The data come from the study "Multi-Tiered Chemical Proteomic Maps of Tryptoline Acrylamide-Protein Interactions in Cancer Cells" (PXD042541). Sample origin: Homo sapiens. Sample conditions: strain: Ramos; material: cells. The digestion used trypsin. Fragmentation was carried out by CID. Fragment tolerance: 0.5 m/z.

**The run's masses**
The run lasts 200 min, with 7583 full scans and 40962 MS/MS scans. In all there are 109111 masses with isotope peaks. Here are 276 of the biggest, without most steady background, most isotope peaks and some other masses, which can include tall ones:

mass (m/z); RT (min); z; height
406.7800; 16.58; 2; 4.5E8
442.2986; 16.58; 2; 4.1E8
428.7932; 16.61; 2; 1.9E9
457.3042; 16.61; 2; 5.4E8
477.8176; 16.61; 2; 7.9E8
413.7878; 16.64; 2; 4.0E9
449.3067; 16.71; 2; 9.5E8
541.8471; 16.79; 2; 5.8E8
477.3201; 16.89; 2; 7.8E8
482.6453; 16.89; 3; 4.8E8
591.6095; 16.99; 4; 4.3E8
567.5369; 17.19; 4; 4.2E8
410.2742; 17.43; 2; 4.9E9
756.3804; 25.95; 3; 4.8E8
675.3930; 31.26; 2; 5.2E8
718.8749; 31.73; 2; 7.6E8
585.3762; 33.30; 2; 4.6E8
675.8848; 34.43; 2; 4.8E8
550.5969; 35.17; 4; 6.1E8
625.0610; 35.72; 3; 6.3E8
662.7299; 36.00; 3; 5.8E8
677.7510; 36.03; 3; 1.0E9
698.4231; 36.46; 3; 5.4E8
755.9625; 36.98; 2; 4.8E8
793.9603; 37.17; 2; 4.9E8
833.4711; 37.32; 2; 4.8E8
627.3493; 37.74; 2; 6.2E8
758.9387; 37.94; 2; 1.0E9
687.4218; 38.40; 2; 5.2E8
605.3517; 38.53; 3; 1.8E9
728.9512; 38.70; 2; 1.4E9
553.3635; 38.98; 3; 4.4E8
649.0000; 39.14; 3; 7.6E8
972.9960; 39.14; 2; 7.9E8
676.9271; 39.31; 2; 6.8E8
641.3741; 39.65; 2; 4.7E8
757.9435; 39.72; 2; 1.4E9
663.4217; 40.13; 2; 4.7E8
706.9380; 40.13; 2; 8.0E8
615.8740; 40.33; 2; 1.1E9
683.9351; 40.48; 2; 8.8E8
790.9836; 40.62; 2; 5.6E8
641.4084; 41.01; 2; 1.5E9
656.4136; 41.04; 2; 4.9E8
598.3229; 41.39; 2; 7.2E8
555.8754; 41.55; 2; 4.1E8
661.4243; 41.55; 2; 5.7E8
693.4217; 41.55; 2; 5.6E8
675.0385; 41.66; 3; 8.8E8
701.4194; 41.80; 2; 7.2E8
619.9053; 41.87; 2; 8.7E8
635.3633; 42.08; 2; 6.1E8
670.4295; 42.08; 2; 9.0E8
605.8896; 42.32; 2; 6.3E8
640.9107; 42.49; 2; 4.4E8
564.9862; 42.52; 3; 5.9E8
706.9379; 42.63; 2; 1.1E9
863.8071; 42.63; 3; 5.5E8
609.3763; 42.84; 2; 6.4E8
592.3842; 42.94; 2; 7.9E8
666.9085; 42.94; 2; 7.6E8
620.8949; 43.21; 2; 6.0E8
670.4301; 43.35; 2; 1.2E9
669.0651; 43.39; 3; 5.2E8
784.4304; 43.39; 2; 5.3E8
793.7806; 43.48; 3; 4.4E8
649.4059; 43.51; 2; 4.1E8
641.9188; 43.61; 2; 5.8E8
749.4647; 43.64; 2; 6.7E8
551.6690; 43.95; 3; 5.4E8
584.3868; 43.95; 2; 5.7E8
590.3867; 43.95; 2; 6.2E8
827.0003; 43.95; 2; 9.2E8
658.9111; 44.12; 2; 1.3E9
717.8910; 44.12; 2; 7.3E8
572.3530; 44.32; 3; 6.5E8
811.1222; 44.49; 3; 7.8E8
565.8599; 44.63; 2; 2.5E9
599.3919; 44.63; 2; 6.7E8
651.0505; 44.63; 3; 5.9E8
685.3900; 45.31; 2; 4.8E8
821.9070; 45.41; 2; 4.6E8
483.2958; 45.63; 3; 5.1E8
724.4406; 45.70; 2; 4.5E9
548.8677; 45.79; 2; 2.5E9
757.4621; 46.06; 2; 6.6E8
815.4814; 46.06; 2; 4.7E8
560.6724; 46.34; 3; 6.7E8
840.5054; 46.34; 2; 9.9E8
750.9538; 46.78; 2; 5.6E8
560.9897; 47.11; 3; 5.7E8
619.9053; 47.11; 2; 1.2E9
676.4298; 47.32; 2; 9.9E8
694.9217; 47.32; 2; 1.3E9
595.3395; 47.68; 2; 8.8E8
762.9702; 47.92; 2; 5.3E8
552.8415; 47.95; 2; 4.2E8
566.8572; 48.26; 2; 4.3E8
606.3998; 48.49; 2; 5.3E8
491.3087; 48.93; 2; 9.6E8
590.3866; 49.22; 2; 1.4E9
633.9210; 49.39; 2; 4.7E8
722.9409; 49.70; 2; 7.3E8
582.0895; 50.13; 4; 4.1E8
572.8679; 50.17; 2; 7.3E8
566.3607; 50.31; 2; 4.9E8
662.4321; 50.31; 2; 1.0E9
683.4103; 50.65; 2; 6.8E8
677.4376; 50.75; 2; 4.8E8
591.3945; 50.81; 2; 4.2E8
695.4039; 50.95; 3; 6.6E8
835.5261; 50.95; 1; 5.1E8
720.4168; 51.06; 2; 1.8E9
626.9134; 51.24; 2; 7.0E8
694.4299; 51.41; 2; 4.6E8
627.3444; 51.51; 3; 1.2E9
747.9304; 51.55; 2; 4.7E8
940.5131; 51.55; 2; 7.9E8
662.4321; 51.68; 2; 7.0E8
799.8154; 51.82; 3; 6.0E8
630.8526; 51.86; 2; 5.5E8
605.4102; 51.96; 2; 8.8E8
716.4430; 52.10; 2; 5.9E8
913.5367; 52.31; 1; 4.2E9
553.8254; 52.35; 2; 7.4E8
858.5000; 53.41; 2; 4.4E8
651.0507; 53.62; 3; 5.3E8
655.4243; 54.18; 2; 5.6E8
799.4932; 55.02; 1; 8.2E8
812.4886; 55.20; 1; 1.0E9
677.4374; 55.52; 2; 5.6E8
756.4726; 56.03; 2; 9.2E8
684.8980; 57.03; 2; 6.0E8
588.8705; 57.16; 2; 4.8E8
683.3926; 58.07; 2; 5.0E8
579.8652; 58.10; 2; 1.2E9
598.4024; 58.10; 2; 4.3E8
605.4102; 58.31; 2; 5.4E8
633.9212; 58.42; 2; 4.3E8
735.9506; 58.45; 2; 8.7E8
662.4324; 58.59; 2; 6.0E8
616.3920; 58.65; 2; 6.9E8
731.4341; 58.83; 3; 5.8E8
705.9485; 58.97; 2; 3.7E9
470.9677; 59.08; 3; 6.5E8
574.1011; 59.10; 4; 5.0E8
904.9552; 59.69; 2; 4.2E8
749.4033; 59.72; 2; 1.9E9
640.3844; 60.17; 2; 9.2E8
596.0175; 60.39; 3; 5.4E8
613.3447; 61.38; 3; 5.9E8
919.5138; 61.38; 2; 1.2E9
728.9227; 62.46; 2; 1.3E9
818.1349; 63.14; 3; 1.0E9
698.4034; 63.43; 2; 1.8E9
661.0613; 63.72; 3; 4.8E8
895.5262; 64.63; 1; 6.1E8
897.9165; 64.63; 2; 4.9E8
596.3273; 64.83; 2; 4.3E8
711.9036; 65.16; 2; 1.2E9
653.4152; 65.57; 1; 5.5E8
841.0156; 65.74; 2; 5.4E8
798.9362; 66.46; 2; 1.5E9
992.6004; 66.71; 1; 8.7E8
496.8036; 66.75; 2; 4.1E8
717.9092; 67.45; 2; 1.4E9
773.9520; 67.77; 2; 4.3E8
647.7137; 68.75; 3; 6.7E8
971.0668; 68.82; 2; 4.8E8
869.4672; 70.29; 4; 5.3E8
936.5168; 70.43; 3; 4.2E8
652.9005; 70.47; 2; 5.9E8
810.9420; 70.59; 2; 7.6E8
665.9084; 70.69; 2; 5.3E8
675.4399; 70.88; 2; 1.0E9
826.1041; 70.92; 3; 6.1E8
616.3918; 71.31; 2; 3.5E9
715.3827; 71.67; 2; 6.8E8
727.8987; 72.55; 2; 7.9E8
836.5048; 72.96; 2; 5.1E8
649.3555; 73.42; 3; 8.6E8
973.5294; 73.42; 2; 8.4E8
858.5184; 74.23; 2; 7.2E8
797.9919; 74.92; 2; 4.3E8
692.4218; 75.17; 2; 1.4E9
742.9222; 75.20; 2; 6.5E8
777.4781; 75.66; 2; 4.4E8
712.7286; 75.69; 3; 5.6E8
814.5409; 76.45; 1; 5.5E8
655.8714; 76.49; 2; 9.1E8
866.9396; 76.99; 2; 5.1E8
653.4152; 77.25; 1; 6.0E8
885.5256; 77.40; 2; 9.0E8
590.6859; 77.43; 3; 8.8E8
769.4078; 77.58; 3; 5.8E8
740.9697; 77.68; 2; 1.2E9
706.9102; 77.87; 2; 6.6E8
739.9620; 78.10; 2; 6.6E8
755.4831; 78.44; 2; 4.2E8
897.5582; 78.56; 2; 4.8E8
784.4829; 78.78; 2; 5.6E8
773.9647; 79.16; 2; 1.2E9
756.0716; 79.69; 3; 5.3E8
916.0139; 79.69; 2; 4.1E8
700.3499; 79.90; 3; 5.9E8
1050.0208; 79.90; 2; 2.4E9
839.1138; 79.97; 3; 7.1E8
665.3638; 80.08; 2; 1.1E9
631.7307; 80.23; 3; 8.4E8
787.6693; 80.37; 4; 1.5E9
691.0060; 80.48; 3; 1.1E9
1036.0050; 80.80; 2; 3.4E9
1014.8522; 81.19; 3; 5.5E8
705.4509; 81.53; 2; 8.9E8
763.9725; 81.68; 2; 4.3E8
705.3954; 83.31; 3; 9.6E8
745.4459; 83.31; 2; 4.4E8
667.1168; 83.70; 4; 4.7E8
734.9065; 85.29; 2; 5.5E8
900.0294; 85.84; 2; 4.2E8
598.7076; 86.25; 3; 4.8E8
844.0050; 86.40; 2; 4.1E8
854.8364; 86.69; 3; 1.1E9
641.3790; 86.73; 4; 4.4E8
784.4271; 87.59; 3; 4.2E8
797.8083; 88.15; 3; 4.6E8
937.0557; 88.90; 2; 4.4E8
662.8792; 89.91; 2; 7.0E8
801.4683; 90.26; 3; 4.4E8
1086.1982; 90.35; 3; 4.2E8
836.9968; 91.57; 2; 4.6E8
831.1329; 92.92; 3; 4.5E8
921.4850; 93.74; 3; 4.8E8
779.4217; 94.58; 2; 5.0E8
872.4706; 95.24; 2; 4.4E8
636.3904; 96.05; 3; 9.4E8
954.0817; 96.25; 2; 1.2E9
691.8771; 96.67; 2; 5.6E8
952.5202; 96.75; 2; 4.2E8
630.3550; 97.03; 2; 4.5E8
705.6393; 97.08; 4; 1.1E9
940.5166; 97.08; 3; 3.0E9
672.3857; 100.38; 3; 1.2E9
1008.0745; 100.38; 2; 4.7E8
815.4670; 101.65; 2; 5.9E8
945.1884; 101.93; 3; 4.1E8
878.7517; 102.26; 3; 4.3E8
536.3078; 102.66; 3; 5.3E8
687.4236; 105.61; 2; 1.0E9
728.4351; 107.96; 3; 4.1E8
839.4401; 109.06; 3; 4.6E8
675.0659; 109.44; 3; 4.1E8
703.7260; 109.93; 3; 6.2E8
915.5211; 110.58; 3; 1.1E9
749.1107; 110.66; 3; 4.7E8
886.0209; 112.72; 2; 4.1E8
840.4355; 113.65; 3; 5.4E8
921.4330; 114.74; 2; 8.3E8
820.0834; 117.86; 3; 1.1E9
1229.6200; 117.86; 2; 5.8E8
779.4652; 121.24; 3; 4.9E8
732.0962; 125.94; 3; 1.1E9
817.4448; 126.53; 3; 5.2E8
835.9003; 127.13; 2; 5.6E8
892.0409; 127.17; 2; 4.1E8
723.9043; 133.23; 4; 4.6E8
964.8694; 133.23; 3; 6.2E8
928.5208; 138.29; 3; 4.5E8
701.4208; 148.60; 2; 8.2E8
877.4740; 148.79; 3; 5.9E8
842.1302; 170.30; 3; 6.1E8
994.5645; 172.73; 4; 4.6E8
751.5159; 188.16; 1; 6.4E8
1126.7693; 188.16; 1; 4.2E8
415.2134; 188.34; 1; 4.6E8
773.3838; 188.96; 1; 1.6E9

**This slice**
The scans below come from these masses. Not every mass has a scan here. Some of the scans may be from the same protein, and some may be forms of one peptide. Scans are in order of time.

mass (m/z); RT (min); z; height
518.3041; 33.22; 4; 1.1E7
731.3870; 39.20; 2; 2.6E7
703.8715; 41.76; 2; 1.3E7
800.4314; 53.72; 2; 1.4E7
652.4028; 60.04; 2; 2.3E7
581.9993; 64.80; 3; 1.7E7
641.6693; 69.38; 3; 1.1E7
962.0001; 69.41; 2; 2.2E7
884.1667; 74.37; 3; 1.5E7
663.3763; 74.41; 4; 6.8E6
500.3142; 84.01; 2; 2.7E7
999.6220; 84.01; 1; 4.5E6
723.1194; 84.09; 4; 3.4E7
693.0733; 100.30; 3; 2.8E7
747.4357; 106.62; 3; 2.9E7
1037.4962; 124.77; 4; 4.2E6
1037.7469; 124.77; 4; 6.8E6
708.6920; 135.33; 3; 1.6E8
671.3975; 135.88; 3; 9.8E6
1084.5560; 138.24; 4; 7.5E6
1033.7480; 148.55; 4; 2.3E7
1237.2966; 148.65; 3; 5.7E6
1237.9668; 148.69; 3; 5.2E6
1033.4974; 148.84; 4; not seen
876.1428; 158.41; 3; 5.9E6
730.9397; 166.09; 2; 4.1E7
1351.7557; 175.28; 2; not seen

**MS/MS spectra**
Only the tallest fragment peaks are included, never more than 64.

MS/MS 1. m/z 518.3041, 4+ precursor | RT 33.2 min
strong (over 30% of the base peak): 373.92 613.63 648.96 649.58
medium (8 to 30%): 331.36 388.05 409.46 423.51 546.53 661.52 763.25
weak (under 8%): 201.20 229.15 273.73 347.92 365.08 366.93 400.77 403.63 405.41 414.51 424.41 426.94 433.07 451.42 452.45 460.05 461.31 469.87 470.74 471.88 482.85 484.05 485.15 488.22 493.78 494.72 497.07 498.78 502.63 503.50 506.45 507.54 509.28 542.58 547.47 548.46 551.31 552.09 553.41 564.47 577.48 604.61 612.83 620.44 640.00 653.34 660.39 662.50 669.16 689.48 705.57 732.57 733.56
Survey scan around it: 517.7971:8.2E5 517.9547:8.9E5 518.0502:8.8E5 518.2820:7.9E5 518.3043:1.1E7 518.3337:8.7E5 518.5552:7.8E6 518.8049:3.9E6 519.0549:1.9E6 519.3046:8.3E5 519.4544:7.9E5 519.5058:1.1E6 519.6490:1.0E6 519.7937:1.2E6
Proposed peptide: IK(tmtpro)DIAWTEDSK(tmtpro)R
Confidence: high, 99%
Peak assignments:
- 613.63: y(7)++
- 409.46: y(7)+++
- 648.96: y(8)++
- 705.57: y(9)++
- 763.25: y(10)++
- 546.53: b(2)
- 661.52: b(3)
- 331.36: b(3)++
- 388.05: b(4)++
- 423.51: b(5)++
- 732.57: b(10)++
- 547.47: b(2) 13C
- 662.50: b(3) 13C

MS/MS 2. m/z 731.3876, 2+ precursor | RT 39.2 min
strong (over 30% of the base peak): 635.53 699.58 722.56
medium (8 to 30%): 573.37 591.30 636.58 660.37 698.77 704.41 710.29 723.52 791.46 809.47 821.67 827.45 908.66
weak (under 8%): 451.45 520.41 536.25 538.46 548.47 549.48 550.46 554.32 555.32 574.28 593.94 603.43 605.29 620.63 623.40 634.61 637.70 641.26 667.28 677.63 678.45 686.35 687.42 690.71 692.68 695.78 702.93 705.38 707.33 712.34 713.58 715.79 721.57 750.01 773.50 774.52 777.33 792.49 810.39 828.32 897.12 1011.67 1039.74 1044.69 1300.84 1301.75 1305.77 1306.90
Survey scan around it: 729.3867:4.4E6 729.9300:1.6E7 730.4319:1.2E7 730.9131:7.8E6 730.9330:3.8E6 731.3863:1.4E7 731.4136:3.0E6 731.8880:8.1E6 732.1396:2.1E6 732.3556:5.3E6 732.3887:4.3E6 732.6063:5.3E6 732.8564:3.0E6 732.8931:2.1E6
Proposed peptide: STSFMSVSPSK(tmtpro)
Confidence: high, 99%
Peak assignments:
- 451.45: y(1)
- 538.46: y(2)
- 635.53: y(3)
- 821.67: y(5)
- 908.66: y(6)
- 1039.74: y(7)
- 593.94: y(8)++
- 554.32: b(5)
- 827.45: b(8)
- 1011.67: b(10)
- 536.25: b(5)-H2O
- 623.40: b(6)-H2O
- 809.47: b(8)-H2O
- 636.58: y(3) 13C
- 810.39: b(8)-H2O 13C
- 828.32: b(8) 13C

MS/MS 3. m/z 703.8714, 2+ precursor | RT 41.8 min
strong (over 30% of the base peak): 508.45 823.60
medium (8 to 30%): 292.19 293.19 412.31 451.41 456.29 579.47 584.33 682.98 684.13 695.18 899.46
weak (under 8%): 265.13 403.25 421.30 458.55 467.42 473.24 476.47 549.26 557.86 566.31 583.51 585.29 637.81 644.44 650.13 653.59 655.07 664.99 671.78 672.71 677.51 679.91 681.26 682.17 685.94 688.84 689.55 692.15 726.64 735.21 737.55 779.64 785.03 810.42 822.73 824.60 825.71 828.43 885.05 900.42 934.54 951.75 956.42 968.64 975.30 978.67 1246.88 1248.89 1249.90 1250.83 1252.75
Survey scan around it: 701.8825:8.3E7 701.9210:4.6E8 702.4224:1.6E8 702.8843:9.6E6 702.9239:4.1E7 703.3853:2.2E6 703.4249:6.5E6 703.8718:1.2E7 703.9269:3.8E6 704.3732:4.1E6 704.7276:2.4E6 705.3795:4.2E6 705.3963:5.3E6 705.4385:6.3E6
Proposed peptide: YEYQPFAGK(tmtpro)
Confidence: high, 99%
Peak assignments:
- 451.41: y(1)
- 508.45: y(2)
- 579.47: y(3)
- 726.64: y(4)
- 823.60: y(5)
- 412.31: y(5)++
- 951.75: y(6)
- 476.47: y(6)++
- 557.86: y(7)++
- 293.19: b(2)
- 456.29: b(3)
- 584.33: b(4)
- 828.43: b(6)
- 899.46: b(7)
- 956.42: b(8)
- 934.54: y(6)-NH3
- 566.31: b(4)-H2O
- 810.42: b(6)-H2O
- 265.13: a(2)
- 695.18: p-H2O++
- 585.29: b(4) 13C
- 824.60: y(5) 13C
- 900.42: b(7) 13C

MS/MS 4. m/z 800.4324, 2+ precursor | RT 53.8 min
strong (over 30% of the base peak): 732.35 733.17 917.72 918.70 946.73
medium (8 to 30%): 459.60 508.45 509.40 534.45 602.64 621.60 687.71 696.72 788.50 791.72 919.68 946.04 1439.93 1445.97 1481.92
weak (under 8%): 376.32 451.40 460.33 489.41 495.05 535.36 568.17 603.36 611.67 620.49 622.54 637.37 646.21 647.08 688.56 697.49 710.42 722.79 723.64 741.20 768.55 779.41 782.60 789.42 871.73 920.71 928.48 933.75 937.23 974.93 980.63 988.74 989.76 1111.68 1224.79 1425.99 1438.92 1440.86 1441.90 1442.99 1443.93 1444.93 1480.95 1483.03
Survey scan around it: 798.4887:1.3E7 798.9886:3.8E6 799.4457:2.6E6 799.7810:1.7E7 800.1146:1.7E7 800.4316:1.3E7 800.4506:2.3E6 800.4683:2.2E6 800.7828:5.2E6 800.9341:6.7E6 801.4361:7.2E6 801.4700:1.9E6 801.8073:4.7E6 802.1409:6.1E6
Proposed peptide: (tmtpro)-ALMNTQYGLER
Confidence: fairly high, 90%
Peak assignments:
- 637.37: y(5)
- 980.63: y(8)
- 1111.68: y(9)
- 1224.79: y(10)
- 376.32: b(1)
- 489.41: b(2)
- 791.72: p-H2O++

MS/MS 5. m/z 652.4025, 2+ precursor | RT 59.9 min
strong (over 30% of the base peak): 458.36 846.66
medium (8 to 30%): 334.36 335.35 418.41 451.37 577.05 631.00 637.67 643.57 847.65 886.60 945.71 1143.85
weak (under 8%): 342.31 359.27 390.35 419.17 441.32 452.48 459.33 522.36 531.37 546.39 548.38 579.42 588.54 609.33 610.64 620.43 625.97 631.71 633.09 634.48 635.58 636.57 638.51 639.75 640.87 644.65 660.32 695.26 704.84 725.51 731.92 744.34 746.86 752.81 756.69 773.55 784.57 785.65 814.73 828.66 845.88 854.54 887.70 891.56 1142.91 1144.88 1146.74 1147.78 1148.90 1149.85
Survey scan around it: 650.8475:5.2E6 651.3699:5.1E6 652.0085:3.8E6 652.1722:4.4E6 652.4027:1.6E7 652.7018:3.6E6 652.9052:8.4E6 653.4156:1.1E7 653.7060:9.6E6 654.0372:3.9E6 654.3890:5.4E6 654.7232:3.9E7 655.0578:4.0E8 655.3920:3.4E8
Proposed peptide: (tmtpro)-IIISDVPSR
Confidence: high, 99%
Peak assignments:
- 359.27: y(3)
- 458.36: y(4)
- 773.55: y(7)
- 886.60: y(8)
- 418.41: b(1)
- 846.66: b(5)
- 945.71: b(6)
- 342.31: y(3)-NH3
- 441.32: y(4)-NH3
- 828.66: b(5)-H2O
- 390.35: a(1)
- 643.57: p-H2O++
- 459.33: y(4) 13C
- 847.65: b(5) 13C
- 887.70: y(8) 13C

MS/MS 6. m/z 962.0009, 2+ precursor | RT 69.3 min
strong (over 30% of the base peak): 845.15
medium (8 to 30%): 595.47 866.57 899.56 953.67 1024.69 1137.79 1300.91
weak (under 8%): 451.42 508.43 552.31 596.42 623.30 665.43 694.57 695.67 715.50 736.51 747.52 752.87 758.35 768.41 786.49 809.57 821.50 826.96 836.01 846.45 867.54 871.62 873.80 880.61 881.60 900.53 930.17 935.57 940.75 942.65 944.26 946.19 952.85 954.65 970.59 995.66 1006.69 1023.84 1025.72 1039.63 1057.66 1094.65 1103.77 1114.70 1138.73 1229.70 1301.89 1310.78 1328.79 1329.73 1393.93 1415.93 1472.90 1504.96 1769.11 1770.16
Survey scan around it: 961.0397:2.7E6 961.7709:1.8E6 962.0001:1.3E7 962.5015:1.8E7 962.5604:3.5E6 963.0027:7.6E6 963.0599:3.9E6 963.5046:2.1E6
Proposed peptide: YAPSGFYIASGDVSGK(tmtpro)
Confidence: high, 99%
Peak assignments:
- 451.42: y(1)
- 508.43: y(2)
- 595.47: y(3)
- 694.57: y(4)
- 809.57: y(5)
- 866.57: y(6)
- 953.67: y(7)
- 1024.69: y(8)
- 1137.79: y(9)
- 1300.91: y(10)
- 845.15: y(14)++
- 880.61: y(15)++
- 623.30: b(6)
- 786.49: b(7)
- 899.56: b(8)
- 970.59: b(9)
- 1057.66: b(10)
- 1229.70: b(12)
- 1328.79: b(13)
- 1415.93: b(14)
- 881.60: b(8)-H2O
- 1039.63: b(10)-H2O
- 596.42: y(3) 13C
- 695.67: y(4) 13C
- 867.54: y(6) 13C
- 900.53: b(8) 13C
- 954.65: y(7) 13C
- 1025.72: y(8) 13C
- 1138.73: y(9) 13C
- 1301.89: y(10) 13C
- 1329.73: b(13) 13C

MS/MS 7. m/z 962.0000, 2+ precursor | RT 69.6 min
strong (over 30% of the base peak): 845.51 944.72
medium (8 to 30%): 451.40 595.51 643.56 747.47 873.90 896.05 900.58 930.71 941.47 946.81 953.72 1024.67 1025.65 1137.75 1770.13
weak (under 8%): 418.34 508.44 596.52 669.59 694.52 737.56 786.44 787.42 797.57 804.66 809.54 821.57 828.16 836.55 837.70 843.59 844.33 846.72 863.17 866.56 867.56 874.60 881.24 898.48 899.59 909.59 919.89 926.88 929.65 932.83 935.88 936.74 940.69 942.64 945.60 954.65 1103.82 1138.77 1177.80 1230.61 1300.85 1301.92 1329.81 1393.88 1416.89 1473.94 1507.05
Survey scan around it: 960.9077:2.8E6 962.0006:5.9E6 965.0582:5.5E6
Same precursor as scan 6 and at about the same time. The peaks in common include scan 6's y(2), y(3), y(4), y(5), y(6), y(8), y(9) and y(10).
Proposed peptide: YAPSGFYIASGDVSGK(tmtpro)
Confidence: high, 99%
Peak assignments:
- 451.40: y(1)
- 508.44: y(2)
- 595.51: y(3)
- 694.52: y(4)
- 809.54: y(5)
- 866.56: y(6)
- 1024.67: y(8)
- 1137.75: y(9)
- 1300.85: y(10)
- 786.44: b(7)
- 596.52: y(3) 13C
- 1138.77: y(9) 13C

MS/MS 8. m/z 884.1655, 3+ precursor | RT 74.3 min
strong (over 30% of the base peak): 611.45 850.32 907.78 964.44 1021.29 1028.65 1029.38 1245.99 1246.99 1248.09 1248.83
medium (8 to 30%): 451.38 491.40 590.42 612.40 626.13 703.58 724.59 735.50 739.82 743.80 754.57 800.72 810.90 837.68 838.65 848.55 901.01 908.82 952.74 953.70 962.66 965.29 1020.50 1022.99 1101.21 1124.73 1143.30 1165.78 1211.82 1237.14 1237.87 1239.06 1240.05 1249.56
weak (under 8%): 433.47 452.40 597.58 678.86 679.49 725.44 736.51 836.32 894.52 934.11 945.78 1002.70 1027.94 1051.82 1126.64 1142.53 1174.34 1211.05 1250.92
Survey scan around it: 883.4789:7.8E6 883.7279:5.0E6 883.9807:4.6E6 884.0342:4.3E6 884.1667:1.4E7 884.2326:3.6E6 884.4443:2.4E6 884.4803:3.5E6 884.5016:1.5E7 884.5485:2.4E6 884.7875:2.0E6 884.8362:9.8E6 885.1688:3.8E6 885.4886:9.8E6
Proposed peptide: (tmtpro)-VNENK(tmtpro)YENVDLLC(cam)K(tmtpro)
Confidence: high, 99%
Peak assignments:
- 451.38: y(1)
- 611.45: y(2)
- 724.59: y(3)
- 837.68: y(4)
- 952.74: y(5)
- 1051.82: y(6)
- 1165.78: y(7)
- 945.78: y(10)++
- 1002.70: y(11)++
- 597.58: b(5)++
- 743.80: b(7)++
- 800.72: b(8)++
- 850.32: b(9)++
- 907.78: b(10)++
- 964.44: b(11)++
- 433.47: y(1)-H2O
- 452.40: y(1) 13C
- 612.40: y(2) 13C
- 725.44: y(3) 13C
- 838.65: y(4) 13C
- 953.70: y(5) 13C

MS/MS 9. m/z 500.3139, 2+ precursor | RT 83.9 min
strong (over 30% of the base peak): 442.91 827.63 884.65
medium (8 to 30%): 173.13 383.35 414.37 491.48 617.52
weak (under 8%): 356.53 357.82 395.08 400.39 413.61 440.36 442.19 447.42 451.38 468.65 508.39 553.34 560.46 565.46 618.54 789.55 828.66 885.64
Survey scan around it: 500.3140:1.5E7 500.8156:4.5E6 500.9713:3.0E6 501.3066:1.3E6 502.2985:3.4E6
Proposed peptide: (tmtpro)-AALGPLGP
Confidence: high, 99%
Peak assignments:
- 173.13: y(2)
- 383.35: y(4)
- 440.36: y(5)
- 553.34: y(6)
- 447.42: b(2)
- 560.46: b(3)
- 617.52: b(4)
- 827.63: b(6)
- 884.65: b(7)
- 491.48: p-H2O++
- 618.54: b(4) 13C
- 828.66: b(6) 13C
- 885.64: b(7) 13C

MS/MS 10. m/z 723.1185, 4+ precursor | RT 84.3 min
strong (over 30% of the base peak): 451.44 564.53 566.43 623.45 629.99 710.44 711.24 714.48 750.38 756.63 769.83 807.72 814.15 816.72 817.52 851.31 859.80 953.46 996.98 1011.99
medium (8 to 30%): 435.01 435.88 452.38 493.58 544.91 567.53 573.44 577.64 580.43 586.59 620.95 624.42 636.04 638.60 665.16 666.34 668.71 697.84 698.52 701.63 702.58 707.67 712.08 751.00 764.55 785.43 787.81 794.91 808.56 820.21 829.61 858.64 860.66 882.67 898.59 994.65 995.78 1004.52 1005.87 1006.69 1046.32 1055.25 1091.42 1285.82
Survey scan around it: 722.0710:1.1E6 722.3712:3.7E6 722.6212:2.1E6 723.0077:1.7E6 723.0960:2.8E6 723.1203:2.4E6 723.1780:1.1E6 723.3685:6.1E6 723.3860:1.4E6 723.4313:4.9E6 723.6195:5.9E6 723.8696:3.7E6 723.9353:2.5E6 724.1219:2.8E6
Proposed peptide: AHDGGIYAISWSPDSTHLLSASGDK(tmtpro)
Confidence: high, 99%
Peak assignments:
- 451.44: y(1)
- 566.43: y(2)
- 623.45: y(3)
- 710.44: y(4)
- 435.01: y(6)++
- 816.72: y(13)++
- 859.80: y(14)++
- 953.46: y(15)++
- 636.04: y(15)+++
- 996.98: y(16)++
- 714.48: b(7)
- 785.43: b(8)
- 493.58: b(10)++
- 586.59: b(11)++
- 629.99: b(12)++
- 1011.99: b(19)++
- 1055.25: b(20)++
- 756.63: b(22)+++
- 814.15: b(24)+++
- 620.95: b(12)-H2O++
- 898.59: b(9) or b(17)++
- 452.38: y(1) 13C
- 567.53: y(2) 13C
- 624.42: y(3) 13C

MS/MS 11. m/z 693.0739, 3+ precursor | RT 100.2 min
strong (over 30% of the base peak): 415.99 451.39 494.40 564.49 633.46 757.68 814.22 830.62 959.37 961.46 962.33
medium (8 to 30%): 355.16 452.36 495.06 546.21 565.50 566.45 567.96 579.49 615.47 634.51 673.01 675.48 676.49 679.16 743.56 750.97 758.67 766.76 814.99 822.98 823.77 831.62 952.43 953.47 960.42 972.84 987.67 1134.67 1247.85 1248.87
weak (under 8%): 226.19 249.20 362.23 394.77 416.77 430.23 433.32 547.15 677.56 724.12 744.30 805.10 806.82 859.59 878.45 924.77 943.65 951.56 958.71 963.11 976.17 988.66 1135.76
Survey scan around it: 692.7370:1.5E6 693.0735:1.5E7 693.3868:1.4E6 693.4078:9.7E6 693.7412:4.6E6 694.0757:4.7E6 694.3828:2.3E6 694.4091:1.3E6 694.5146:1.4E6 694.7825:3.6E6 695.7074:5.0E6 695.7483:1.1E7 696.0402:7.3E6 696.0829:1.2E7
Proposed peptide: (tmtpro)-QISPQEFIHELK(tmtpro)
Confidence: high, 99%
Peak assignments:
- 451.39: y(1)
- 226.19: y(1)++
- 564.49: y(2)
- 830.62: y(4)
- 415.99: y(4)++
- 943.65: y(5)
- 546.21: y(6)++
- 766.76: y(10)++
- 822.98: y(11)++
- 433.32: b(1)
- 633.46: b(3)
- 987.67: b(6)
- 494.40: b(6)++
- 1134.67: b(7)
- 567.96: b(7)++
- 1247.85: b(8)
- 757.68: b(10)++
- 814.22: b(11)++
- 675.48: y(3)-H2O
- 805.10: b(11)-H2O++
- 615.47: b(3)-H2O or b(8)-H2O++
- 452.36: y(1) 13C
- 565.50: y(2) 13C
- 634.51: b(3) 13C
- 831.62: y(4) 13C
- 988.66: b(6) 13C
- 1135.76: b(7) 13C

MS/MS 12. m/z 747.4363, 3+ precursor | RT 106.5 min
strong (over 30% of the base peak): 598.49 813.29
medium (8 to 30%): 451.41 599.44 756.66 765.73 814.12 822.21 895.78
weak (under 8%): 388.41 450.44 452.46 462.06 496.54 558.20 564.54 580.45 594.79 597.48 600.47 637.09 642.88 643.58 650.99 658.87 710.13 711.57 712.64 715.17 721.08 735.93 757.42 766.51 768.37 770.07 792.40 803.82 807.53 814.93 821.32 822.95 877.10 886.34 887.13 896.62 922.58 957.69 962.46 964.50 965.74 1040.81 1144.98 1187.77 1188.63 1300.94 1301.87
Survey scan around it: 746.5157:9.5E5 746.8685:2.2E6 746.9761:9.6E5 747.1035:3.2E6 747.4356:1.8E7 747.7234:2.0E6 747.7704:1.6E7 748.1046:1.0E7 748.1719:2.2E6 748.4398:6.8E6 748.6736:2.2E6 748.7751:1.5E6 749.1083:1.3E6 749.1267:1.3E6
Proposed peptide: (ac)-AAEPNK(tmtpro)TEIQTLFK(tmtpro)
Confidence: fairly high, 95%
Peak assignments:
- 451.41: y(1)
- 598.49: y(2)
- 711.57: y(3)
- 710.13: y(13)+++
- 594.79: b(8)++
- 650.99: b(9)++
- 715.17: b(10)++
- 765.73: b(11)++
- 822.21: b(12)++
- 895.78: b(13)++
- 580.45: y(2)-H2O
- 756.66: b(11)-H2O++
- 813.29: b(12)-H2O++
- 452.46: y(1) 13C
- 599.44: y(2) 13C
- 712.64: y(3) 13C

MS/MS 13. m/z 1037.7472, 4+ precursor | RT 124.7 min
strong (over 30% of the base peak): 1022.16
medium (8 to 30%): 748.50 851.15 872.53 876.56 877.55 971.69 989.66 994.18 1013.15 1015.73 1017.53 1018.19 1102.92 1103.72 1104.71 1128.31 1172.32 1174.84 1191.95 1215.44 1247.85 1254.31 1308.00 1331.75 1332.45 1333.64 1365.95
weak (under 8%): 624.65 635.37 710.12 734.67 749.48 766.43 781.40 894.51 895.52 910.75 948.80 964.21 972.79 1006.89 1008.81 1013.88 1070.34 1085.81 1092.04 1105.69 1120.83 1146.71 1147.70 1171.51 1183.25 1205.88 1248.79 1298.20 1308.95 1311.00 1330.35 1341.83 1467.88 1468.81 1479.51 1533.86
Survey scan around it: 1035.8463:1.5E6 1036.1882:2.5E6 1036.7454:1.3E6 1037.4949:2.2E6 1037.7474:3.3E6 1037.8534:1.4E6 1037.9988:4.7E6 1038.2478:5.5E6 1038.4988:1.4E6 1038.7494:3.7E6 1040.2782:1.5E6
Proposed peptide: (tmtpro)-EGSGIGAIDSNLDWSHNFTNM(ox)LGYTDHQFTELTR isolated at M+1
Confidence: low, 45%
Could also be: (tmtpro)-EGSGIGAIDSNLDWSHN(deam)FTNM(ox)LGYTDHQFTELTR (very low, 20%); (tmtpro)-EGSGIGAIDSNLDWSHNFTNM(ox)LGYTDHQ(deam)FTELTR (very low, 15%); (tmtpro)-EGSGIGAIDSNLDWSHNFTN(deam)M(ox)LGYTDHQFTELTR (very low, 5%); something unlisted (very low, 15%)
Peak assignments for the leading candidate:
- 766.43: y(6)
- 894.51: y(7)
- 1146.71: y(9)
- 1467.88: y(12)
- 1308.00: y(21)++
- 872.53: y(21)+++
- 635.37: b(4)
- 748.50: b(5)
- 876.56: b(7)
- 989.66: b(8)
- 1104.71: b(9)
- 1533.86: b(13)
- 971.69: b(8)-H2O
- 1331.75: b(22)-H2O++
- 1102.92: y(18)++ or b(18)++
- 1105.69: b(9) 13C
- 1468.81: y(12) 13C

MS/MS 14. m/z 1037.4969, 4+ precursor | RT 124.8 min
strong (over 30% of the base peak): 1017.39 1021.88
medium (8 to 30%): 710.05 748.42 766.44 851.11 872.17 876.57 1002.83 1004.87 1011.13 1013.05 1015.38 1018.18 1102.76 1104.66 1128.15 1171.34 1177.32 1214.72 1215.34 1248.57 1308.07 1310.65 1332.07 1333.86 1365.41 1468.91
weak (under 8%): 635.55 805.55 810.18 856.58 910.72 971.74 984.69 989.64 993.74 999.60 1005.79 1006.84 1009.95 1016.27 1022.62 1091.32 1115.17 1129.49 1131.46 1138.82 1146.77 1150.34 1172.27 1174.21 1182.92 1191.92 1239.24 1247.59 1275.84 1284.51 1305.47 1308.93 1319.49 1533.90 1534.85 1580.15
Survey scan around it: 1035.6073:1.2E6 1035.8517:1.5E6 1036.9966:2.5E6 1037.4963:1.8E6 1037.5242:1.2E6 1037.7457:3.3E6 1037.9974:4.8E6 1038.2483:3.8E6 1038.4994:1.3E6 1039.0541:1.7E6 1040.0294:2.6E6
Proposed peptide: (tmtpro)-EGSGIGAIDSNLDWSHNFTNM(ox)LGYTDHQFTELTR
Confidence: high, 99%
Peak assignments:
- 766.44: y(6)
- 1146.77: y(9)
- 1247.59: y(10)
- 1102.76: y(18)++
- 1171.34: y(19)++
- 1214.72: y(20)++
- 1308.07: y(21)++
- 872.17: y(21)+++
- 1365.41: y(22)++
- 1015.38: y(25)+++
- 635.55: b(4)
- 748.42: b(5)
- 805.55: b(6)
- 876.57: b(7)
- 989.64: b(8)
- 1104.66: b(9)
- 710.05: b(12)++
- 1533.90: b(13)
- 1128.15: b(28)+++ or y(29)-H2O+++
- 1332.07: b(22)-H2O++ or b(22)-NH3++
- 1534.85: b(13) 13C

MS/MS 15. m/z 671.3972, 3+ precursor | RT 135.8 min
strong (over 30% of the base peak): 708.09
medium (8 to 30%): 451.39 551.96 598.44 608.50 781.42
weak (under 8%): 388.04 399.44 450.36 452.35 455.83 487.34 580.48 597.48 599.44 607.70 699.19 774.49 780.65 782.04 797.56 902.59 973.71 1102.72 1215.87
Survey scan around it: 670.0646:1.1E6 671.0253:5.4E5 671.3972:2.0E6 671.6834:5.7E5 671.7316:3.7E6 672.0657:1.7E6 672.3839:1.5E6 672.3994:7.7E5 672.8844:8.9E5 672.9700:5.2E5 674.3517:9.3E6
Proposed peptide: (tmtpro)-INELQAELQAFK(tmtpro)
Confidence: high, 99%
Peak assignments:
- 451.39: y(1)
- 598.44: y(2)
- 797.56: y(4)
- 774.49: b(4)
- 388.04: b(4)++
- 902.59: b(5)
- 973.71: b(6)
- 487.34: b(6)++
- 1102.72: b(7)
- 551.96: b(7)++
- 608.50: b(8)++
- 708.09: b(10)++
- 781.42: b(11)++
- 452.35: y(1) 13C

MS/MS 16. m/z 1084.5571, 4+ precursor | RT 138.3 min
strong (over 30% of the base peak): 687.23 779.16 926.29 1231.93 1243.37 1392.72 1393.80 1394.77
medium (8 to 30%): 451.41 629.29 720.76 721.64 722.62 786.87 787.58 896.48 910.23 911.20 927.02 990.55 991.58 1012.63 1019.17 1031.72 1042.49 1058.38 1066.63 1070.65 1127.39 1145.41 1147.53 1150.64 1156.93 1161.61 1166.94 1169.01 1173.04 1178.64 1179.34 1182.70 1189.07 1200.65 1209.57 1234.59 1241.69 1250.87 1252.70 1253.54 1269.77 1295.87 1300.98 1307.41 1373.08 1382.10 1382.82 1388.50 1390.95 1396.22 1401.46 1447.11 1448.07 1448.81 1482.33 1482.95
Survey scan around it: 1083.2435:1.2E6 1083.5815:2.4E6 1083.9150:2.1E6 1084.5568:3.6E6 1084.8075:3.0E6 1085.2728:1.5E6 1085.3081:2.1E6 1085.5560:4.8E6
Proposed peptide: (tmtpro)-LK(tmtpro)EMFDAEYDEGESTYFDDLK(tmtpro)GEMQK(tmtpro)
Confidence: high, 99%
Peak assignments:
- 451.41: y(1)
- 896.48: y(5)
- 721.64: y(7)++
- 779.16: y(8)++
- 910.23: y(10)++
- 991.58: y(11)++
- 1178.64: y(15)++
- 1243.37: y(16)++
- 1382.10: y(18)++
- 1482.33: y(20)++
- 629.29: b(5)++
- 687.23: b(6)++
- 722.62: b(7)++
- 926.29: b(10)++
- 990.55: b(11)++
- 1019.17: b(12)++
- 1127.39: b(14)++
- 1448.07: b(19)++
- 1147.53: b(21)+++
- 1295.87: b(25)+++
- 1300.98: y(17)++ or y(25)-H2O+++

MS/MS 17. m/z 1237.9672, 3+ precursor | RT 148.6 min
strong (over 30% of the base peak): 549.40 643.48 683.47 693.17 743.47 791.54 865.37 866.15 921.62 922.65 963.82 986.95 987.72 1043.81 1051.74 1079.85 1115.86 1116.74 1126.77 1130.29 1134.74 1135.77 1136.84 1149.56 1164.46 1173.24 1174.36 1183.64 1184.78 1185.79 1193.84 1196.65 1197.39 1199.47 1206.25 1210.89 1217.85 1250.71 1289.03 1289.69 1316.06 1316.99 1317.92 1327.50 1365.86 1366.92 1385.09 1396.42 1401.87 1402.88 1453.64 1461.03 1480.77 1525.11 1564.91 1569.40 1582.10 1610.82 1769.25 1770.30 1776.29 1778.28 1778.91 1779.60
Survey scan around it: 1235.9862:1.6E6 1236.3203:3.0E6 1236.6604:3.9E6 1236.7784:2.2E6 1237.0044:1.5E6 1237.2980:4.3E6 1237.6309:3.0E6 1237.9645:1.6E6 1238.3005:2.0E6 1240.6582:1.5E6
Proposed peptide: (tmtpro)-K(tmtpro)LIYGTVTEDN(deam)EEEDDDTLEELGGLFR isolated at M+2
Confidence: low, 45%
Could also be: (tmtpro)-K(tmtpro)LIYGTVTEDNEEEDDDTLEELGGLFR isolated at M+3 (very low, 15%); something unlisted (low, 40%)
Deamidation and a 13C precursor both add about 1 Da.
Peak assignments for the leading candidate:
- 549.40: y(5)
- 791.54: y(7)
- 1134.74: y(10)
- 963.82: b(3)
- 1126.77: b(4)
- 1183.64: b(5)
- 922.65: b(11)++
- 1051.74: b(13)++
- 1289.03: b(17)++
- 1525.11: b(21)++
- 1184.78: b(5) 13C

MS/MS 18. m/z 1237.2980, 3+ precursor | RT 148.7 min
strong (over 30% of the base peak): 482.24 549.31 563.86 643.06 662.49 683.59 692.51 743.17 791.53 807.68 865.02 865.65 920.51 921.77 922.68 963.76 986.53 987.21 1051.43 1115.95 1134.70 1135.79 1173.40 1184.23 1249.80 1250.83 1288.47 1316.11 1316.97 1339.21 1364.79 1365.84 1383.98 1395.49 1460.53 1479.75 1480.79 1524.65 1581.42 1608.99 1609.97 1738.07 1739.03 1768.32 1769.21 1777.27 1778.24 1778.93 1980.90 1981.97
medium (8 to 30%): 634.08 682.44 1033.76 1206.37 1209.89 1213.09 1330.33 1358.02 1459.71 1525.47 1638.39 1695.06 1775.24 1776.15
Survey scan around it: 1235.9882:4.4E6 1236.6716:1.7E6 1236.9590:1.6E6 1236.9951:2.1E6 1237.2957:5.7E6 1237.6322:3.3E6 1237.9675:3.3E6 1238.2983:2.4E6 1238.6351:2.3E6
Proposed peptide: (tmtpro)-K(tmtpro)LIYGTVTEDN(deam)EEEDDDTLEELGGLFR
Confidence: medium, 80%
Could also be: something unlisted (very low, 20%)
Peak assignments:
- 549.31: y(5)
- 662.49: y(6)
- 791.53: y(7)
- 920.51: y(8)
- 1033.76: y(9)
- 1134.70: y(10)
- 1249.80: y(11)
- 1364.79: y(12)
- 1479.75: y(13)
- 963.76: b(3)
- 563.86: b(4)++
- 643.06: b(6)++
- 1383.98: b(7)
- 692.51: b(7)++
- 743.17: b(8)++
- 807.68: b(9)++
- 865.02: b(10)++
- 922.68: b(11)++
- 987.21: b(12)++
- 1339.21: b(18)++
- 1460.53: b(20)++
- 1524.65: b(21)++
- 1581.42: b(22)++
- 1609.97: b(23)++
- 1638.39: b(24)++
- 1695.06: b(25)++
- 1768.32: b(26)++
- 634.08: b(6)-H2O++
- 1330.33: b(18)-H2O++
- 1135.79: y(10) 13C
- 1250.83: y(11) 13C
- 1365.84: y(12) 13C
- 1480.79: y(13) 13C

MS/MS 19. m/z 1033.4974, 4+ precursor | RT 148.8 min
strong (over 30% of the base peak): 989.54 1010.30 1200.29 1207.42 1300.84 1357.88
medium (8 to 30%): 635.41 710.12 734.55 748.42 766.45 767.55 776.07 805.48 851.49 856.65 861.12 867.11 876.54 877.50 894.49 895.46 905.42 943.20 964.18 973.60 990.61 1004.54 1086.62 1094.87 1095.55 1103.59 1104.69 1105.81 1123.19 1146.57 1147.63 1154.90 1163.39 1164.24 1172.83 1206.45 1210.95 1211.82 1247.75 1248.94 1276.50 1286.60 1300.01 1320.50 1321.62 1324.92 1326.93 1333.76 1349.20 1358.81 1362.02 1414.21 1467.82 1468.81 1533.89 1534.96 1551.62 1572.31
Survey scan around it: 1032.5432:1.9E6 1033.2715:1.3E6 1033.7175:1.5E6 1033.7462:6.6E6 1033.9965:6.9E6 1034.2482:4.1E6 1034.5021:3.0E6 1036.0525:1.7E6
Against scan 14, the neutral mass is about 16.00 Da lighter. Recurring here: that scan's b(5), b(6), b(7), b(8), b(13), y(6), y(9) and y(10). Shifted by that mass, divided by the ion's charge: that scan's y(19)++ to 1163.39.
Proposed peptide: (tmtpro)-EGSGIGAIDSNLDWSHNFTNMLGYTDHQFTELTR
Confidence: high, 99%
Peak assignments:
- 766.45: y(6)
- 894.49: y(7)
- 1146.57: y(9)
- 1247.75: y(10)
- 1467.82: y(12)
- 734.55: y(12)++
- 856.65: y(14)++
- 1163.39: y(19)++
- 635.41: b(4)
- 748.42: b(5)
- 805.48: b(6)
- 876.54: b(7)
- 989.54: b(8)
- 1533.89: b(13)
- 1210.95: b(20)++
- 1086.62: b(9)-H2O
- 895.46: y(7) 13C
- 990.61: b(8) 13C
- 1534.96: b(13) 13C

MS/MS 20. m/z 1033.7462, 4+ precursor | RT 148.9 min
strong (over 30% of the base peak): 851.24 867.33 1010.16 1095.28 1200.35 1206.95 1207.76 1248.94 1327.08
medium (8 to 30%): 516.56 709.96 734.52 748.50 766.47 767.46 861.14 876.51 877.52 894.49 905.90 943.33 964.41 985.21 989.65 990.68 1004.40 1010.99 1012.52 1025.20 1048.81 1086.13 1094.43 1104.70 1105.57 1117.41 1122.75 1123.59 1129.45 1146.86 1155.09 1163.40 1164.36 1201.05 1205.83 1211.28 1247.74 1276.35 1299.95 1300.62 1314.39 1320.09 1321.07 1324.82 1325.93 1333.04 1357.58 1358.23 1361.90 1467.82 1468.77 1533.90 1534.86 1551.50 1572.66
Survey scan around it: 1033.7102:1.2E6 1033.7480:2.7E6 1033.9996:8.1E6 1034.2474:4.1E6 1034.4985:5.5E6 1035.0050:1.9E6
Against scan 19, this peptide measures about 1.00 Da heavier. The peaks in common include scan 19's b(8), b(13), b(20)++, y(6), y(7), y(10), y(12) and y(12)++.
Proposed peptide: (tmtpro)-EGSGIGAIDSNLDWSHNFTN(deam)MLGYTDHQFTELTR
Confidence: medium, 65%
Could also be: (tmtpro)-EGSGIGAIDSNLDWSHN(deam)FTNMLGYTDHQFTELTR (very low, 25%)
Same sequence; the site is what is uncertain.
Peak assignments for the leading candidate:
- 766.47: y(6)
- 894.49: y(7)
- 516.56: y(8)++
- 1247.74: y(10)
- 1467.82: y(12)
- 734.52: y(12)++
- 1095.28: y(18)++
- 1206.95: y(20)++
- 867.33: y(21)+++
- 1357.58: y(22)++
- 943.33: y(23)+++
- 1010.16: y(25)+++
- 1572.66: y(26)++
- 1048.81: y(26)+++
- 748.50: b(5)
- 876.51: b(7)
- 989.65: b(8)
- 1104.70: b(9)
- 1533.90: b(13)
- 1211.28: b(20)++
- 1361.90: b(23)++
- 1551.50: b(26)++
- 1205.83: b(30)+++
- 1248.94: b(31)+++
- 877.52: y(7)-NH3
- 990.68: b(8) 13C
- 1105.57: b(9) 13C
- 1468.77: y(12) 13C
- 1534.86: b(13) 13C

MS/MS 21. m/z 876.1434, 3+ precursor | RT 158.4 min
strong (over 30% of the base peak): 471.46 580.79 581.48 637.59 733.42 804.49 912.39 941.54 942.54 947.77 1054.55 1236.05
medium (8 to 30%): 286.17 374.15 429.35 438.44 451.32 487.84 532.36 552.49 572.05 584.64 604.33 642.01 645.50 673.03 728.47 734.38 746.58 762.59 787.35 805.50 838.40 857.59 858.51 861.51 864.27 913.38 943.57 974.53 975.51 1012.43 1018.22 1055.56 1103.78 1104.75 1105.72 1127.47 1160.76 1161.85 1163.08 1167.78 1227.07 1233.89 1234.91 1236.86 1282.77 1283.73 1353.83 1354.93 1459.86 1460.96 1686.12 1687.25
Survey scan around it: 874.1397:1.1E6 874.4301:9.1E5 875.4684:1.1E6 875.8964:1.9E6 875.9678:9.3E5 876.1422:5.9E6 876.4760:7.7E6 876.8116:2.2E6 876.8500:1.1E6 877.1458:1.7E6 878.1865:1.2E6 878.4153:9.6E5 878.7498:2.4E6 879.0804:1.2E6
Proposed peptide: (tmtpro)-LNLTEVEGLADLIHAETEAQR
Confidence: high, 99%
Peak assignments:
- 604.33: y(5)
- 733.42: y(6)
- 804.49: y(7)
- 941.54: y(8)
- 471.46: y(8)++
- 1054.55: y(9)
- 1167.78: y(10)
- 584.64: y(10)++
- 1282.77: y(11)
- 642.01: y(11)++
- 1353.83: y(12)
- 762.59: y(14)++
- 532.36: b(2)
- 645.50: b(3)
- 746.58: b(4)
- 438.44: b(5)++
- 974.53: b(6)
- 1103.78: b(7)
- 552.49: b(7)++
- 1160.76: b(8)
- 637.59: b(9)++
- 673.03: b(10)++
- 1459.86: b(11)
- 1686.12: b(13)
- 912.39: b(14)++
- 947.77: b(15)++
- 1012.43: b(16)++
- 1127.47: b(18)++
- 1163.08: b(19)++
- 1227.07: b(20)++
- 286.17: y(2)-NH3
- 728.47: b(4)-H2O
- 857.59: b(5)-H2O
- 858.51: b(5)-NH3
- 787.35: b(12)++ or y(7)-NH3
- 734.38: y(6) 13C
- 805.50: y(7) 13C
- 942.54: y(8) 13C
- 975.51: b(6) 13C
- 1055.56: y(9) 13C
- 1104.75: b(7) 13C
- 1161.85: b(8) 13C
- 1283.73: y(11) 13C
- 1460.96: b(11) 13C
- 1687.25: b(13) 13C

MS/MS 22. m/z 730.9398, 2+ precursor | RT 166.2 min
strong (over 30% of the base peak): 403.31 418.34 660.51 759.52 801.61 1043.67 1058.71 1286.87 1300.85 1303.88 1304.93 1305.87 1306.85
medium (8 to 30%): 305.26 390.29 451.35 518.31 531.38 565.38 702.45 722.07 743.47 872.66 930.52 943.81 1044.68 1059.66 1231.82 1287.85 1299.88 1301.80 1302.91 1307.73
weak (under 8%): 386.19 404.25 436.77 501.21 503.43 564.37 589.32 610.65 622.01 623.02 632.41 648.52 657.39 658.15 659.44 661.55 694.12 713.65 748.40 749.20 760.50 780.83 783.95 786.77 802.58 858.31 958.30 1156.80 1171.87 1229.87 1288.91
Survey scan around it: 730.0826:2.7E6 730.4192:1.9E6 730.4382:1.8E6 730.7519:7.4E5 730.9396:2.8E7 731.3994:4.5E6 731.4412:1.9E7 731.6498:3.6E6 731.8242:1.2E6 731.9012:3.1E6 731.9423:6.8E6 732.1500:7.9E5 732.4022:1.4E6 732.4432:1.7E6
Proposed peptide: (tmtpro)-LLEVLADLDR
Confidence: high, 99%
Peak assignments:
- 403.31: y(3)
- 518.31: y(4)
- 589.32: y(5)
- 702.45: y(6)
- 801.61: y(7)
- 930.52: y(8)
- 1043.67: y(9)
- 418.34: b(1)
- 531.38: b(2)
- 660.51: b(3)
- 759.52: b(4)
- 872.66: b(5)
- 943.81: b(6)
- 1058.71: b(7)
- 1171.87: b(8)
- 1286.87: b(9)
- 386.19: y(3)-NH3
- 501.21: y(4)-NH3
- 390.29: a(1)
- 503.43: a(2)
- 632.41: a(3)
- 722.07: p-H2O++
- 404.25: y(3) 13C
- 661.55: b(3) 13C
- 760.50: b(4) 13C
- 802.58: y(7) 13C
- 1044.68: y(9) 13C
- 1059.66: b(7) 13C
- 1287.85: b(9) 13C

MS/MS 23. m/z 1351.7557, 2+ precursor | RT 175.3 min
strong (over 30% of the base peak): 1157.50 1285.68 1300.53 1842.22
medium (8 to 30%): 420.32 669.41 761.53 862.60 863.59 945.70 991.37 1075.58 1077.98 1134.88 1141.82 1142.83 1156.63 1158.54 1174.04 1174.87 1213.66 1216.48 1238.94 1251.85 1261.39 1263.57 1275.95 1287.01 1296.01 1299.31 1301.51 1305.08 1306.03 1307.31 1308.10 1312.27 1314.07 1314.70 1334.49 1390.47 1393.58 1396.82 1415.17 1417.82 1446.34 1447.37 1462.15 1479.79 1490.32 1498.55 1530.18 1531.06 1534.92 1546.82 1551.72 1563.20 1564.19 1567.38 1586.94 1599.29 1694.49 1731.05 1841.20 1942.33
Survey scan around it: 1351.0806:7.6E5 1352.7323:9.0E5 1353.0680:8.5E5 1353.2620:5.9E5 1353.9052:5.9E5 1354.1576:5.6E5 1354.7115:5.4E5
Proposed peptide: (tmtpro)-DVLETPVDLAGFPVLLSDTAGLR
Confidence: fairly high, 90%
Peak assignments:
- 945.70: y(9)
- 1141.82: y(11)
- 1530.18: y(15)
- 1841.20: y(18)
- 1942.33: y(19)
- 420.32: b(1)
- 761.53: b(4)
- 862.60: b(5)
- 1174.04: b(8)
- 1287.01: b(9)
- 1415.17: b(11)
- 863.59: b(5) 13C
- 1174.87: b(8) 13C
- 1531.06: y(15) 13C

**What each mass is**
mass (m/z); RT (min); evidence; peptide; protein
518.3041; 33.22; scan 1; IK(tmtpro)DIAWTEDSK(tmtpro)R; WDR1
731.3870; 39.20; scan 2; STSFMSVSPSK(tmtpro); DEPTOR
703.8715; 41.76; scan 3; YEYQPFAGK(tmtpro); WDR1
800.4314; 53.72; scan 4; (tmtpro)-ALMNTQYGLER; DIAPH3
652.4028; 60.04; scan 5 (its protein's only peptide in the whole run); (tmtpro)-IIISDVPSR; BBX (rests on one peptide)
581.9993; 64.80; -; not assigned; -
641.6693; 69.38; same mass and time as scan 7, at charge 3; YAPSGFYIASGDVSGK(tmtpro); WDR1
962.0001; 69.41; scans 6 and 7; YAPSGFYIASGDVSGK(tmtpro); WDR1
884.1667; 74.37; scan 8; (tmtpro)-VNENK(tmtpro)YENVDLLC(cam)K(tmtpro); DIAPH3
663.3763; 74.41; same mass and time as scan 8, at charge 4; (tmtpro)-VNENK(tmtpro)YENVDLLC(cam)K(tmtpro); DIAPH3
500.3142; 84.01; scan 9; (tmtpro)-AALGPLGP; RASAL1
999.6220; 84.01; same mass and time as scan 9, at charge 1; (tmtpro)-AALGPLGP; RASAL1
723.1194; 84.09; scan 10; AHDGGIYAISWSPDSTHLLSASGDK(tmtpro); WDR1
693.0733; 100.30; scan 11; (tmtpro)-QISPQEFIHELK(tmtpro); DIAPH3
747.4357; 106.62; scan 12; (ac)-AAEPNK(tmtpro)TEIQTLFK(tmtpro); ARFGAP2
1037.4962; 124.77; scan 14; (tmtpro)-EGSGIGAIDSNLDWSHNFTNM(ox)LGYTDHQFTELTR; CS
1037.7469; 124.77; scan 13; (tmtpro)-EGSGIGAIDSNLDWSHNFTNM(ox)LGYTDHQFTELTR isolated at M+1 (modification uncertain); CS
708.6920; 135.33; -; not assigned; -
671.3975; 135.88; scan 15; (tmtpro)-INELQAELQAFK(tmtpro); DIAPH3
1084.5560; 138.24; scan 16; (tmtpro)-LK(tmtpro)EMFDAEYDEGESTYFDDLK(tmtpro)GEMQK(tmtpro); BMS1
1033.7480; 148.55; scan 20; (tmtpro)-EGSGIGAIDSNLDWSHNFTN(deam)MLGYTDHQFTELTR (site uncertain); CS
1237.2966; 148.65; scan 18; (tmtpro)-K(tmtpro)LIYGTVTEDN(deam)EEEDDDTLEELGGLFR (uncertain); BMS1, if the peptide is right
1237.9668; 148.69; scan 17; (tmtpro)-K(tmtpro)LIYGTVTEDN(deam)EEEDDDTLEELGGLFR isolated at M+2 (only a guess); BMS1, if the peptide is right
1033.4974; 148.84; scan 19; (tmtpro)-EGSGIGAIDSNLDWSHNFTNMLGYTDHQFTELTR; CS
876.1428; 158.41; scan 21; (tmtpro)-LNLTEVEGLADLIHAETEAQR; GTPBP3
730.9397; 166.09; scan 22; (tmtpro)-LLEVLADLDR; RASAL1
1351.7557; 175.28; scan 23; (tmtpro)-DVLETPVDLAGFPVLLSDTAGLR; GTPBP3

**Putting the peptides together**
- Scans 1, 3, 6, 7 and 10: 4 peptides of WD repeat-containing protein 1 (WDR1, O75083). These scans cover residues 66-81, 96-116 and 232-256 of its 606 residues.
- Scans 4, 8, 11 and 15: 4 peptides of Protein diaphanous homolog 3 (DIAPH3, Q9NSV4). These scans cover residues 173-184, 252-262, 537-548 and 668-681 of its 1193 residues.
- Scans 9 and 22: 2 peptides of RasGAP-activating-like protein 1 (RASAL1, O95294). These scans cover residues 775-784 and 797-804 of its 804 residues.
- Scans 21 and 23: 2 peptides of 5-taurinomethyluridine-[tRNA] synthase subunit GTPB3, mitochondrial (GTPBP3, Q969Y2). These scans cover residues 153-173 and 286-308 of its 492 residues.